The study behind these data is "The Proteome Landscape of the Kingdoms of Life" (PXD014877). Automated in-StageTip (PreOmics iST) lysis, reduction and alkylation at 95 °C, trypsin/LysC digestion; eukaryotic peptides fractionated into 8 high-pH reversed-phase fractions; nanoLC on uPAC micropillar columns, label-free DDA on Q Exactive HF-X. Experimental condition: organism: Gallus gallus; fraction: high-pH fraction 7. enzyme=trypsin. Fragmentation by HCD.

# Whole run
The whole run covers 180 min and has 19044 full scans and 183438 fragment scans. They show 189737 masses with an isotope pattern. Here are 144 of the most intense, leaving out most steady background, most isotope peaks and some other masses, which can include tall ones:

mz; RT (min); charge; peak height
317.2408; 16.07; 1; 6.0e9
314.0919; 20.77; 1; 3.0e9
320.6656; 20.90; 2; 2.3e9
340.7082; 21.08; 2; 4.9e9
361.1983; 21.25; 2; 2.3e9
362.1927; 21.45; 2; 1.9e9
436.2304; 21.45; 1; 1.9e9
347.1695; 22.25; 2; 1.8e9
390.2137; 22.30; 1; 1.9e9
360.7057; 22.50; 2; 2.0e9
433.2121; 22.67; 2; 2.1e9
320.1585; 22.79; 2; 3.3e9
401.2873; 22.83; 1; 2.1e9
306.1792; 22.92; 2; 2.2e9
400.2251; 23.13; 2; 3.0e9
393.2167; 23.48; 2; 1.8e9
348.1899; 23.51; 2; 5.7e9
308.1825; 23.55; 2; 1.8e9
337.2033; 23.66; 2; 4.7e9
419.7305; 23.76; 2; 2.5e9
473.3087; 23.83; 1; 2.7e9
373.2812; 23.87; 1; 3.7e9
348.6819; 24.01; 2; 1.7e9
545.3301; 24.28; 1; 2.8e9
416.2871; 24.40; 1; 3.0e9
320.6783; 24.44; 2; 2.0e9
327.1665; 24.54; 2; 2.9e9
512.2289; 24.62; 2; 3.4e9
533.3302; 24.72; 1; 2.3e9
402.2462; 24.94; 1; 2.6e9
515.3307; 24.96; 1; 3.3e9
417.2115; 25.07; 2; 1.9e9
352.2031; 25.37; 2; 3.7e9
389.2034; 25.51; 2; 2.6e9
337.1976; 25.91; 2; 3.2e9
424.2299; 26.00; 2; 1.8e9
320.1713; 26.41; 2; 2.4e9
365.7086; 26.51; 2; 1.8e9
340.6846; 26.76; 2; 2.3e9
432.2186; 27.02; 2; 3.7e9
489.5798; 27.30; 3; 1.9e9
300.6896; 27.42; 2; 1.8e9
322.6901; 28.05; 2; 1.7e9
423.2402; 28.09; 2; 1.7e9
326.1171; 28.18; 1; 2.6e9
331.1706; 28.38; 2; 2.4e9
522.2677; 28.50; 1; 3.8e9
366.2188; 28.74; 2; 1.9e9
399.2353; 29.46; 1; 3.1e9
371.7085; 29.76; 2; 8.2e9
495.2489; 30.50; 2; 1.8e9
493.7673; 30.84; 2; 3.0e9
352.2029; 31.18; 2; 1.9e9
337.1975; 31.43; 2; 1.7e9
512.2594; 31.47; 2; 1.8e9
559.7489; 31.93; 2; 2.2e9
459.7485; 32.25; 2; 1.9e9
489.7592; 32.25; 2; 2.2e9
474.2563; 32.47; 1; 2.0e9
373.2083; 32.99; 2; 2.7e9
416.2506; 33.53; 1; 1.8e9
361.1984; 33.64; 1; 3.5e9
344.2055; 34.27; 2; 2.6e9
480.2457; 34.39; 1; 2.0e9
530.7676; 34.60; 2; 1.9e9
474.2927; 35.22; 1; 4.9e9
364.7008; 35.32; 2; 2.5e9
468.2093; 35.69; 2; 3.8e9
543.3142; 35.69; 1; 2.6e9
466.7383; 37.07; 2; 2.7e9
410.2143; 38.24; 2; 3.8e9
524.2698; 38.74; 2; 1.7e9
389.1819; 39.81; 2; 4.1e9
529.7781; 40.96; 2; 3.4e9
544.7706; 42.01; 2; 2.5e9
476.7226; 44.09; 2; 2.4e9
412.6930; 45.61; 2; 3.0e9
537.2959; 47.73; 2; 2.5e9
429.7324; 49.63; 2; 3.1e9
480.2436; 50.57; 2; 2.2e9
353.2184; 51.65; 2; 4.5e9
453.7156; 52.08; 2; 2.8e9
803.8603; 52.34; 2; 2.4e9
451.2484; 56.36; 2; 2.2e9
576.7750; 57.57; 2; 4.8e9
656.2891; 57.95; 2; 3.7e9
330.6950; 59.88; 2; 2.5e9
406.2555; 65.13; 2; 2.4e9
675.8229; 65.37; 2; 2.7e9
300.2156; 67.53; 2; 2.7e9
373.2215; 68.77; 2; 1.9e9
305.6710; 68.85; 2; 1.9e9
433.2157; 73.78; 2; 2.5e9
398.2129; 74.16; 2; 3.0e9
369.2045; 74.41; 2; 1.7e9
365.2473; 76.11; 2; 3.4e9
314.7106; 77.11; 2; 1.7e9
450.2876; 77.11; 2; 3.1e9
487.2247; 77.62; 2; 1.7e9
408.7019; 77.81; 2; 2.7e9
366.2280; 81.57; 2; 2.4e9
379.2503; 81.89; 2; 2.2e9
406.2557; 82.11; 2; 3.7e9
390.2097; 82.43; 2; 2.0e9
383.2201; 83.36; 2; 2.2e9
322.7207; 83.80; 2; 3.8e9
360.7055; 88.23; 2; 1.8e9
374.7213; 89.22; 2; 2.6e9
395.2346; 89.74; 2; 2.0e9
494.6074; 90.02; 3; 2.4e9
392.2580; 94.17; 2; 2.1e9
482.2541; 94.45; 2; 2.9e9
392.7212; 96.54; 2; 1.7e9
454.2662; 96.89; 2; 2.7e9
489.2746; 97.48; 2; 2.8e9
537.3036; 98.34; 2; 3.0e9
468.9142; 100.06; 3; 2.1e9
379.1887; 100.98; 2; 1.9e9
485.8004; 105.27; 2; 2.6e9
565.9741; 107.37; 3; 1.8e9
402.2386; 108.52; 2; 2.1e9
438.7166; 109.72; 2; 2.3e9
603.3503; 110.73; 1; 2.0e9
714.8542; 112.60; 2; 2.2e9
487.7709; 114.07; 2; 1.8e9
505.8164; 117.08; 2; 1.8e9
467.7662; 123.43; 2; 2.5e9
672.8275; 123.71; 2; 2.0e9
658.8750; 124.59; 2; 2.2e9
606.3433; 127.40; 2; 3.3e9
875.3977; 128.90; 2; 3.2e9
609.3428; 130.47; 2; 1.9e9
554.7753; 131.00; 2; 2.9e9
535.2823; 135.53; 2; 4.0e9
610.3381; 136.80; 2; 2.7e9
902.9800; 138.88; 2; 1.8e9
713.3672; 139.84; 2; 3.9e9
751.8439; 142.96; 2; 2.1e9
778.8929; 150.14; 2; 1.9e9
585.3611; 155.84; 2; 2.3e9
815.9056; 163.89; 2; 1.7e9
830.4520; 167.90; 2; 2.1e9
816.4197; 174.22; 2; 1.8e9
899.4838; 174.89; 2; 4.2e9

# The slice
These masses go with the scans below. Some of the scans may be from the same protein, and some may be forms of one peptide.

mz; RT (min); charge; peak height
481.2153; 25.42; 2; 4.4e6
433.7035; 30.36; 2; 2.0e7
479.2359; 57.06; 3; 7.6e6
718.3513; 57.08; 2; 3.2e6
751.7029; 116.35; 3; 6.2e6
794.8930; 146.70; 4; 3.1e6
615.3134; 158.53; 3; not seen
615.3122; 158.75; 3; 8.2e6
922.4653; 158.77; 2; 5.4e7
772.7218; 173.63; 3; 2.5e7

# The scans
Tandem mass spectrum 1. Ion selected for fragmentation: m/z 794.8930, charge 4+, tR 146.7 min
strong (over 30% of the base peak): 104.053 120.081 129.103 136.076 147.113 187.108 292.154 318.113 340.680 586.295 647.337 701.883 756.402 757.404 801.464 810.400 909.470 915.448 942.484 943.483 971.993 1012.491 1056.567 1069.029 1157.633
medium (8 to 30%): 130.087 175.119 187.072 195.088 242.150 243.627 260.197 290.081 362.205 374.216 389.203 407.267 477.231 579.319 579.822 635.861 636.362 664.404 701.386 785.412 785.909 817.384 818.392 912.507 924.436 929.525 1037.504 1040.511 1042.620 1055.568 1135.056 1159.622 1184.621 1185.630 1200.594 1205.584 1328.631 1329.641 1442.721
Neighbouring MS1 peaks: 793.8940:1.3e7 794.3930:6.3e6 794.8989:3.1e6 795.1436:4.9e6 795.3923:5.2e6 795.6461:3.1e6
Shortlist:
#1 GHPPPPPPPPEYGPHADSPVLMVYGLDQSK (prob. 90%)
Protein: Heterogeneous nuclear ribonucleoprotein L (HNRNPL, P14866, Homo sapiens)
Peak identities: 147.113 [y1] | 362.205 [y3] | 477.231 [y4] | 647.337 [y6] | 810.400 [y7] | 909.470 [y8] | 1040.511 [y9] | 195.088 [b2] | 243.627 [b5++] | 292.154 [b6++] | 340.680 [b7++] | 389.203 [b8++] | 1012.491 [b20++] | 1069.029 [b21++] | 129.103 [y1-H2O] | 130.087 [y1-NH3] | 104.053 [M immonium] | 136.076 [Y immonium]

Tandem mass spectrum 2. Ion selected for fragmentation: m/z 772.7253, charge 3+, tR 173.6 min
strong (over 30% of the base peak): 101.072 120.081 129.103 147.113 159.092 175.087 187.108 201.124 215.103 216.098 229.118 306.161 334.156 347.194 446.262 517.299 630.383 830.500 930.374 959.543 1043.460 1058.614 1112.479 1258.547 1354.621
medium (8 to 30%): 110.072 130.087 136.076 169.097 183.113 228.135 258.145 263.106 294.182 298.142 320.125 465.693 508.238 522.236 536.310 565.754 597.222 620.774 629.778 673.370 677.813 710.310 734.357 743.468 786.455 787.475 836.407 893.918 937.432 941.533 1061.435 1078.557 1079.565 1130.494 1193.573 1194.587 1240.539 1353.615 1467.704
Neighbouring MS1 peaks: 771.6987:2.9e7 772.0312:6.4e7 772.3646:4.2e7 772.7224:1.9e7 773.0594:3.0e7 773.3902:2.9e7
Shortlist:
#1 FWSQHEDISQVESILAVAEK (prob. 99%)
Protein: Glutathione S-transferase kappa (GSTK1, F1N9G6)
Peak identities: 147.113 [y1] | 347.194 [y3] | 446.262 [y4] | 517.299 [y5] | 630.383 [y6] | 743.468 [y7] | 830.500 [y8] | 959.543 [y9] | 1058.614 [y10] | 334.156 [b2] | 930.374 [b7] | 465.693 [b7++] | 1043.460 [b8] | 522.236 [b8++] | 1130.494 [b9] | 565.754 [b9++] | 1258.547 [b10] | 629.778 [b10++] | 129.103 [y1-H2O] | 130.087 [y1-NH3] | 258.145 [y2-H2O] | 941.533 [y9-H2O] | 1112.479 [b9-H2O] | 1240.539 [b10-H2O] | 620.774 [b10-H2O++] | 306.161 [a2] | 183.113 [IS-H2O internal] | 201.124 [IS internal] | 216.098 [SQ internal] | 228.135 [QV internal] | 229.118 [DI internal] | 101.072 [Q immonium] | 110.072 [H immonium] | 120.081 [F immonium] | 159.092 [W immonium]
Probably co-isolated: VDLNSNGFIC[Carbamidomethyl]DYELHELFK/3 at m/z 771.70, with 215.103 [b2] | 294.182 [y2] | 536.310 [y4] | 673.370 [y5] | 786.455 [y6] | 1078.557 [y8] | 1353.615 [y10]

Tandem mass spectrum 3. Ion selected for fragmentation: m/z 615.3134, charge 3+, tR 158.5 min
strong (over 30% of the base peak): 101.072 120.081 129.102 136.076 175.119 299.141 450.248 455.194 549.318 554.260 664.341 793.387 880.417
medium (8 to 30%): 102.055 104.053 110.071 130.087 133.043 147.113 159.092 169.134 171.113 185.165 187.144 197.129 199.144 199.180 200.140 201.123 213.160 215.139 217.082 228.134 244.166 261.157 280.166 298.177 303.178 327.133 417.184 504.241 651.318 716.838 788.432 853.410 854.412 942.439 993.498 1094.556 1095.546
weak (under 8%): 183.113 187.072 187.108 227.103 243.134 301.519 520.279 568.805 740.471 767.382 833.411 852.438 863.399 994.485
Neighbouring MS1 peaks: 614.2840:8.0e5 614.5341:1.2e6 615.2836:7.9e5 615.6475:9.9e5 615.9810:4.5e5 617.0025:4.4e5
Shortlist:
#1 YYQVPVTLSEDVFQR (prob. 99%)
Protein: Glutathione S-transferase kappa (GSTK1, F1N9G6)
Peak identities: 175.119 [y1] | 303.178 [y2] | 450.248 [y3] | 549.318 [y4] | 664.341 [y5] | 793.387 [y6] | 880.417 [y7] | 993.498 [y8] | 1094.556 [y9] | 327.133 [b2] | 455.194 [b3] | 554.260 [b4] | 651.318 [b5] | 863.399 [y7-NH3] | 833.411 [b7-H2O] | 299.141 [a2] | 169.134 [VP-CO internal] | 183.113 [VT-H2O internal] | 187.144 [TL-CO internal] | 197.129 [VP internal] | 200.140 [QV-CO internal] | 201.123 [VT internal] | 215.139 [TL internal] | 217.082 [SE internal] | 228.134 [QV internal] | 280.166 [PVT-H2O internal] | 298.177 [PVT internal] | 101.072 [Q immonium] | 102.055 [E immonium] | 120.081 [F immonium] | 136.076 [Y immonium]

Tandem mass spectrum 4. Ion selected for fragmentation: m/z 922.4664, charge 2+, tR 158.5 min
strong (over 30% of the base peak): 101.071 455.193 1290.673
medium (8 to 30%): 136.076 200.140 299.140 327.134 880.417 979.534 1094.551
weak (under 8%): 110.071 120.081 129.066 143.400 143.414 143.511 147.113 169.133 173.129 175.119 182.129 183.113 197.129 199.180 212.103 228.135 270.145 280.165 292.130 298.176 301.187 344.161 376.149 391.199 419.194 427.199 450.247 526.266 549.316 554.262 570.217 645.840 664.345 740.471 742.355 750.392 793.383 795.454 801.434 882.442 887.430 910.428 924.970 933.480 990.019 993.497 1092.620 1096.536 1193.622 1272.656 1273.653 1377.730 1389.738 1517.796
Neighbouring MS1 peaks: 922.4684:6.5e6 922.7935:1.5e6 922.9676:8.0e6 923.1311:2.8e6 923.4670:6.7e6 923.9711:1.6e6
The same neutral mass as scan 3, in a different charge state and at about the same time. Recurring here: scan 3's y1, y3, y4, y5, y6, y7, y8 and y9.
Shortlist:
#1 YYQVPVTLSEDVFQR (prob. 99%)
Protein: Glutathione S-transferase kappa (GSTK1, F1N9G6)
Peak identities: 175.119 [y1] | 450.247 [y3] | 549.316 [y4] | 664.345 [y5] | 793.383 [y6] | 880.417 [y7] | 993.497 [y8] | 1094.551 [y9] | 1193.622 [y10] | 1290.673 [y11] | 645.840 [y11++] | 1389.738 [y12] | 1517.796 [y13] | 327.134 [b2] | 455.193 [b3] | 554.262 [b4] | 1272.656 [y11-H2O] | 1273.653 [y11-NH3] | 299.140 [a2] | 427.199 [a3] | 526.266 [a4] | 169.133 [VP-CO internal] | 197.129 [VP internal] | 200.140 [QV-CO internal] | 228.135 [QV internal] | 280.165 [PVT-H2O internal] | 292.130 [YQ internal] | 298.176 [PVT internal] | 391.199 [YQV internal] | 101.071 [Q immonium] | 120.081 [F immonium] | 136.076 [Y immonium]

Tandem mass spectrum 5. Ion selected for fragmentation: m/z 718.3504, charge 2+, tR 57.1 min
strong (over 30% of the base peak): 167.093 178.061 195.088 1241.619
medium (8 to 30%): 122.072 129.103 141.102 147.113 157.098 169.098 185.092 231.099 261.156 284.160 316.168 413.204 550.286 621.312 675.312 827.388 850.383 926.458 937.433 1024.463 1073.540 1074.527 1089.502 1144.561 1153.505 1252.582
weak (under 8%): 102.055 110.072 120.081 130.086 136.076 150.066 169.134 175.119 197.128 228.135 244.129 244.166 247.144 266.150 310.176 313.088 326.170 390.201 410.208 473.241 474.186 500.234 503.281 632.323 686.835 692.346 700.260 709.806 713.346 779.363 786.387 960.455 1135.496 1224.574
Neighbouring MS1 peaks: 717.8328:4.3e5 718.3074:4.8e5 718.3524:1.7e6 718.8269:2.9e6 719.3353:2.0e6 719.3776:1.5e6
Shortlist:
#1 GHPAFVNYSTSQK (prob. 99%)
Protein: Heterogeneous nuclear ribonucleoprotein L (HNRNPL, P14866, Homo sapiens)
Peak identities: 147.113 [y1] | 550.286 [y5] | 713.346 [y6] | 827.388 [y7] | 926.458 [y8] | 1144.561 [y10] | 1241.619 [y11] | 621.312 [y11++] | 195.088 [b2] | 129.103 [y1-H2O] | 130.086 [y1-NH3] | 167.093 [a2] | 141.102 [PA-CO internal] | 169.098 [PA internal] | 247.144 [FV internal] | 316.168 [PAF internal] | 692.346 [PAFVNY internal] | 110.072 [H immonium] | 120.081 [F immonium] | 136.076 [Y immonium]

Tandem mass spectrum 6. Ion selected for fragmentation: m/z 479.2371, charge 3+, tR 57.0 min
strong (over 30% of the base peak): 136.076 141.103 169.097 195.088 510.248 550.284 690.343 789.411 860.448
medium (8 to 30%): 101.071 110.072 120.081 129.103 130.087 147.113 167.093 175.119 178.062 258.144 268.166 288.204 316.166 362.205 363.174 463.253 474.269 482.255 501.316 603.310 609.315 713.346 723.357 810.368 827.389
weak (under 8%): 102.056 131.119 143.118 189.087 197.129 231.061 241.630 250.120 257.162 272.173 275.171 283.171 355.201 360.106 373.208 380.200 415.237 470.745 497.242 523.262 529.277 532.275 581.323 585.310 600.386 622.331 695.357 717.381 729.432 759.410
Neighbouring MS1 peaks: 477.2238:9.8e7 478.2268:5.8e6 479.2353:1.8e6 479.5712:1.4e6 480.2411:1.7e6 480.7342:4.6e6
The same neutral mass as scan 5, in a different charge state and at about the same time. Recurring here: scan 5's b2, y1, y5, y6 and y7.
Shortlist:
#1 GHPAFVNYSTSQK (prob. 99%)
Protein: Heterogeneous nuclear ribonucleoprotein L (HNRNPL, P14866, Homo sapiens)
Peak identities: 147.113 [y1] | 275.171 [y2] | 362.205 [y3] | 463.253 [y4] | 550.284 [y5] | 713.346 [y6] | 827.389 [y7] | 195.088 [b2] | 363.174 [b4] | 510.248 [b5] | 609.315 [b6] | 723.357 [b7] | 129.103 [y1-H2O] | 130.087 [y1-NH3] | 257.162 [y2-H2O] | 258.144 [y2-NH3] | 532.275 [y5-H2O] | 810.368 [y7-NH3] | 167.093 [a2] | 482.255 [a5] | 581.323 [a6] | 316.166 [PAF internal] | 415.237 [PAFV internal] | 529.277 [PAFVN internal] | 101.071 [Q immonium] | 110.072 [H immonium] | 120.081 [F immonium] | 136.076 [Y immonium]

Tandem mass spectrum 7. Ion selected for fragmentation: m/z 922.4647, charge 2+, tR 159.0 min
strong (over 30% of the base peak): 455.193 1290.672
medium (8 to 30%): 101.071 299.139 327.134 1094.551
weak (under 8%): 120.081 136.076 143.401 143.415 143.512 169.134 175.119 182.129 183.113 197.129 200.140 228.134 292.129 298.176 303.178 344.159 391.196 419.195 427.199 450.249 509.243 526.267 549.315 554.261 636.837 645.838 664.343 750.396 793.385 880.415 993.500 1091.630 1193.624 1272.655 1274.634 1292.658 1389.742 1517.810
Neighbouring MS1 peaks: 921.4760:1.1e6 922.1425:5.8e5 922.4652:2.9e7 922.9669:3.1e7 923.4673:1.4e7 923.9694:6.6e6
Same precursor as scan 4. The peaks in common include scan 4's y7, y8, y9, y10, y11, y11++, y12 and y13.
Shortlist:
#1 YYQVPVTLSEDVFQR (prob. 99%)
Protein: Glutathione S-transferase kappa (GSTK1, F1N9G6)
Peak identities: 175.119 [y1] | 303.178 [y2] | 450.249 [y3] | 549.315 [y4] | 664.343 [y5] | 793.385 [y6] | 880.415 [y7] | 993.500 [y8] | 1094.551 [y9] | 1193.624 [y10] | 1290.672 [y11] | 645.838 [y11++] | 1389.742 [y12] | 1517.810 [y13] | 327.134 [b2] | 455.193 [b3] | 554.261 [b4] | 1272.655 [y11-H2O] | 636.837 [y11-H2O++] | 299.139 [a2] | 427.199 [a3] | 526.267 [a4] | 169.134 [VP-CO internal] | 197.129 [VP internal] | 200.140 [QV-CO internal] | 228.134 [QV internal] | 292.129 [YQ internal] | 298.176 [PVT internal] | 391.196 [YQV internal] | 101.071 [Q immonium] | 120.081 [F immonium] | 136.076 [Y immonium]

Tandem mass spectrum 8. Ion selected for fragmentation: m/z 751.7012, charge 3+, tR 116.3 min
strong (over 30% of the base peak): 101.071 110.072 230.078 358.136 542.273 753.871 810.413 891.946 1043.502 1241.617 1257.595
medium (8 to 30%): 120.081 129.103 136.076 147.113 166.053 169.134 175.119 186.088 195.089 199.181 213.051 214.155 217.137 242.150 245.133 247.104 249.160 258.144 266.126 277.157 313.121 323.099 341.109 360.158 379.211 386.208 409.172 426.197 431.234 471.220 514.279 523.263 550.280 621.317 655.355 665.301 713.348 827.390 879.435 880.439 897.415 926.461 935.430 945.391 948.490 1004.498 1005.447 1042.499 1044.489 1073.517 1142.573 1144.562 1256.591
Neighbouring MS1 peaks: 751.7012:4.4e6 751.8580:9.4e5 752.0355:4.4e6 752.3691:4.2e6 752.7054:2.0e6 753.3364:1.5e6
Relative to scan 6, the neutral mass is about 817.39 Da heavier. Shared peaks include that scan's y1, y5, y6 and y7.
Shortlist:
#1 DNQIYIAGHPAFVNYSTSQK (prob. 99%)
Protein: Heterogeneous nuclear ribonucleoprotein L (HNRNPL, P14866, Homo sapiens)
Peak identities: 147.113 [y1] | 550.280 [y5] | 713.348 [y6] | 827.390 [y7] | 926.461 [y8] | 1144.562 [y10] | 1241.617 [y11] | 621.317 [y11++] | 753.871 [y14++] | 810.413 [y15++] | 891.946 [y16++] | 948.490 [y17++] | 230.078 [b2] | 358.136 [b3] | 471.220 [b4] | 129.103 [y1-H2O] | 258.144 [y2-NH3] | 213.051 [b2-NH3] | 341.109 [b3-NH3] | 195.089 [GH internal] | 214.155 [QI-CO internal] | 242.150 [QI internal] | 249.160 [IY-CO internal] | 266.126 [AGH internal] | 277.157 [IY internal] | 379.211 [IAGH internal] | 101.071 [Q immonium] | 110.072 [H immonium] | 120.081 [F immonium] | 136.076 [Y immonium]

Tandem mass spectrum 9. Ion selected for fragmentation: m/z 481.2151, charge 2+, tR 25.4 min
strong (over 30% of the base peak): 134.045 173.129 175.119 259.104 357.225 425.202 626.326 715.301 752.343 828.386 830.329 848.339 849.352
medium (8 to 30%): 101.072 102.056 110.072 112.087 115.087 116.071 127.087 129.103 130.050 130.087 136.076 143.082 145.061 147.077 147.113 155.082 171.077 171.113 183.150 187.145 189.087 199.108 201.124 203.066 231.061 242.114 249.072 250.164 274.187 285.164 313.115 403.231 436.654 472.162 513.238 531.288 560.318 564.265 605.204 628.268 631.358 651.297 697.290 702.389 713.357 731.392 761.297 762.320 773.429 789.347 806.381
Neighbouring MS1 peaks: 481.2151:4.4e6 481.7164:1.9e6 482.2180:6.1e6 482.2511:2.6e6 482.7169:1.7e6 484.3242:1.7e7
Shortlist:
#1 ISRPGDSDD (prob. 99%)
Protein: Heterogeneous nuclear ribonucleoprotein L (HNRNPL, P14866, Homo sapiens)
Peak identities: 134.045 [y1] | 249.072 [y2] | 605.204 [y6] | 848.339 [y8] | 201.124 [b2] | 357.225 [b3] | 626.326 [b6] | 713.357 [b7] | 828.386 [b8] | 231.061 [y2-H2O] | 830.329 [y8-H2O] | 173.129 [a2] | 112.087 [R-NH3 immonium]

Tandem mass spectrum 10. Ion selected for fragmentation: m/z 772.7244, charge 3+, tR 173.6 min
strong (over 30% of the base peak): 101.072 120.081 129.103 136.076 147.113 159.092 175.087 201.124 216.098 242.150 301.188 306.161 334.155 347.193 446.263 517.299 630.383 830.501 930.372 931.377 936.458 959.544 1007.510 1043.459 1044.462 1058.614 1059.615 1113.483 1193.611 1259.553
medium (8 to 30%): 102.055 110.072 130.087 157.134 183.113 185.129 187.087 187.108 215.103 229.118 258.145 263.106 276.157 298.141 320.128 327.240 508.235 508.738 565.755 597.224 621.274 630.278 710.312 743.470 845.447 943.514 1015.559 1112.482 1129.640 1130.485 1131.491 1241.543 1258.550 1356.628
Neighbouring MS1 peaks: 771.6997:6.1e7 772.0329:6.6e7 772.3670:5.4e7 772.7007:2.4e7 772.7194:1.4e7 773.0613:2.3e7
The same precursor as scan 2 and at about the same time. Shared peaks include scan 2's y3, y4, y5, y6, y7, y8, y9 and y10.
Shortlist:
#1 FWSQHEDISQVESILAVAEK (prob. 99%)
Protein: Glutathione S-transferase kappa (GSTK1, F1N9G6)
Peak identities: 147.113 [y1] | 276.157 [y2] | 347.193 [y3] | 446.263 [y4] | 517.299 [y5] | 630.383 [y6] | 743.470 [y7] | 830.501 [y8] | 959.544 [y9] | 1058.614 [y10] | 334.155 [b2] | 930.372 [b7] | 1043.459 [b8] | 1130.485 [b9] | 565.755 [b9++] | 1258.550 [b10] | 129.103 [y1-H2O] | 130.087 [y1-NH3] | 258.145 [y2-H2O] | 1112.482 [b9-H2O] | 621.274 [b10-NH3++] | 306.161 [a2] | 157.134 [LA-CO internal] | 183.113 [IS-H2O internal] | 185.129 [LA internal] | 201.124 [IS internal] | 216.098 [SQ internal] | 229.118 [DI internal] | 242.150 [AVA internal] | 101.072 [Q immonium] | 102.055 [E immonium] | 110.072 [H immonium] | 120.081 [F immonium] | 159.092 [W immonium] | 931.377 [b7 isotope] | 1044.462 [b8 isotope] | 1059.615 [y10 isotope] | 1113.483 [b9-H2O isotope] | 1131.491 [b9 isotope]

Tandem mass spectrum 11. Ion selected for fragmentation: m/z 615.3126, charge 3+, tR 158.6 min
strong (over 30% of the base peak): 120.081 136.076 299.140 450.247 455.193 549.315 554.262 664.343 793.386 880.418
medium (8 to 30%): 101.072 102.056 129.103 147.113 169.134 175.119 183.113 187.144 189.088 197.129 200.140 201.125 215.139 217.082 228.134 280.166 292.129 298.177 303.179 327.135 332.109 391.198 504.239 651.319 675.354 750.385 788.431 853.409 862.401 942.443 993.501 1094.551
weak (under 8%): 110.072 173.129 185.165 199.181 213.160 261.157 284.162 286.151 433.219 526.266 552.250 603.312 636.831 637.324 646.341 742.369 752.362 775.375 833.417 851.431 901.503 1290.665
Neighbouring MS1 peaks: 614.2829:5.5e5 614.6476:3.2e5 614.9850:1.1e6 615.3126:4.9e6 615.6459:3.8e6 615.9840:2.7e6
The same neutral mass as scan 7, at another charge and at about the same time. The peaks in common include that scan's y3, y4, y5, y6, y7, y8, y9 and y11.
Shortlist:
#1 YYQVPVTLSEDVFQR (prob. 99%)
Protein: Glutathione S-transferase kappa (GSTK1, F1N9G6)
Peak identities: 175.119 [y1] | 303.179 [y2] | 450.247 [y3] | 549.315 [y4] | 664.343 [y5] | 793.386 [y6] | 880.418 [y7] | 993.501 [y8] | 1094.551 [y9] | 1290.665 [y11] | 327.135 [b2] | 455.193 [b3] | 554.262 [b4] | 651.319 [b5] | 750.385 [b6] | 851.431 [b7] | 286.151 [y2-NH3] | 433.219 [y3-NH3] | 775.375 [y6-H2O] | 862.401 [y7-H2O] | 636.831 [y11-H2O++] | 637.324 [y11-NH3++] | 833.417 [b7-H2O] | 299.140 [a2] | 526.266 [a4] | 169.134 [VP-CO internal] | 173.129 [VT-CO internal] | 183.113 [VT-H2O internal] | 187.144 [TL-CO internal] | 189.088 [SE-CO internal] | 197.129 [VP internal] | 200.140 [QV-CO internal] | 201.125 [VT internal] | 215.139 [TL internal] | 217.082 [SE internal] | 228.134 [QV internal] | 280.166 [PVT-H2O internal] | 292.129 [YQ internal] | 298.177 [PVT internal] | 332.109 [SED internal] | 391.198 [YQV internal] | 101.072 [Q immonium] | 102.056 [E immonium] | 120.081 [F immonium] | 136.076 [Y immonium]

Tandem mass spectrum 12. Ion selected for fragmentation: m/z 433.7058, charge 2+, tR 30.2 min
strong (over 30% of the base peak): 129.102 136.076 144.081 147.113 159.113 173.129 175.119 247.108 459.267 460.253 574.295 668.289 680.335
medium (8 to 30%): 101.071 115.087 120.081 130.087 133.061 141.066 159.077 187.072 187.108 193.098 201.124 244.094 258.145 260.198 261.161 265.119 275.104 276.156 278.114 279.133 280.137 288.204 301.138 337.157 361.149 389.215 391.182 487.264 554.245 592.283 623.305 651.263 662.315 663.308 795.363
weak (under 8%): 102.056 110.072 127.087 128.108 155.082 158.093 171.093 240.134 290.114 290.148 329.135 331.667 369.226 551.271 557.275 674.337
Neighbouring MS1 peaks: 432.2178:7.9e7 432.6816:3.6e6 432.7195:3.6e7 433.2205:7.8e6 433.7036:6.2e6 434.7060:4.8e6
Shortlist:
#1 ADGYAVDR (prob. 99%)
Protein: Heterogeneous nuclear ribonucleoprotein L (HNRNPL, P14866, Homo sapiens)
Peak identities: 175.119 [y1] | 290.148 [y2] | 389.215 [y3] | 460.253 [y4] | 680.335 [y6] | 795.363 [y7] | 187.072 [b2] | 244.094 [b3] | 158.093 [y1-NH3] | 663.308 [y6-NH3] | 331.667 [y6-H2O++] | 159.077 [a2] | 136.076 [Y immonium]

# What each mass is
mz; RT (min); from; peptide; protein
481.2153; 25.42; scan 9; ISRPGDSDD; HNRNPL
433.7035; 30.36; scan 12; ADGYAVDR; HNRNPL
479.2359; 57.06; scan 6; GHPAFVNYSTSQK; HNRNPL
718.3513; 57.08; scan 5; GHPAFVNYSTSQK; HNRNPL
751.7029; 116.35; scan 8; DNQIYIAGHPAFVNYSTSQK; HNRNPL
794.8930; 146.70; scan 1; GHPPPPPPPPEYGPHADSPVLMVYGLDQSK; HNRNPL
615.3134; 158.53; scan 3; YYQVPVTLSEDVFQR; GSTK1
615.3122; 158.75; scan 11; YYQVPVTLSEDVFQR; GSTK1
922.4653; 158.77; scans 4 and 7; YYQVPVTLSEDVFQR; GSTK1
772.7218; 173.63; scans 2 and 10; FWSQHEDISQVESILAVAEK; GSTK1

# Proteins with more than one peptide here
- Scans 1, 5, 6, 8, 9 and 12: 5 peptides of Heterogeneous nuclear ribonucleoprotein L (HNRNPL, P14866, Homo sapiens). These scans cover residues 159-187, 364-393 and 427-434 of its 589 residues.
- Scans 2, 3, 4, 7, 10 and 11: 2 peptides of Glutathione S-transferase kappa (GSTK1, F1N9G6). These scans cover residues 74-88 and 123-142 of its 224 residues.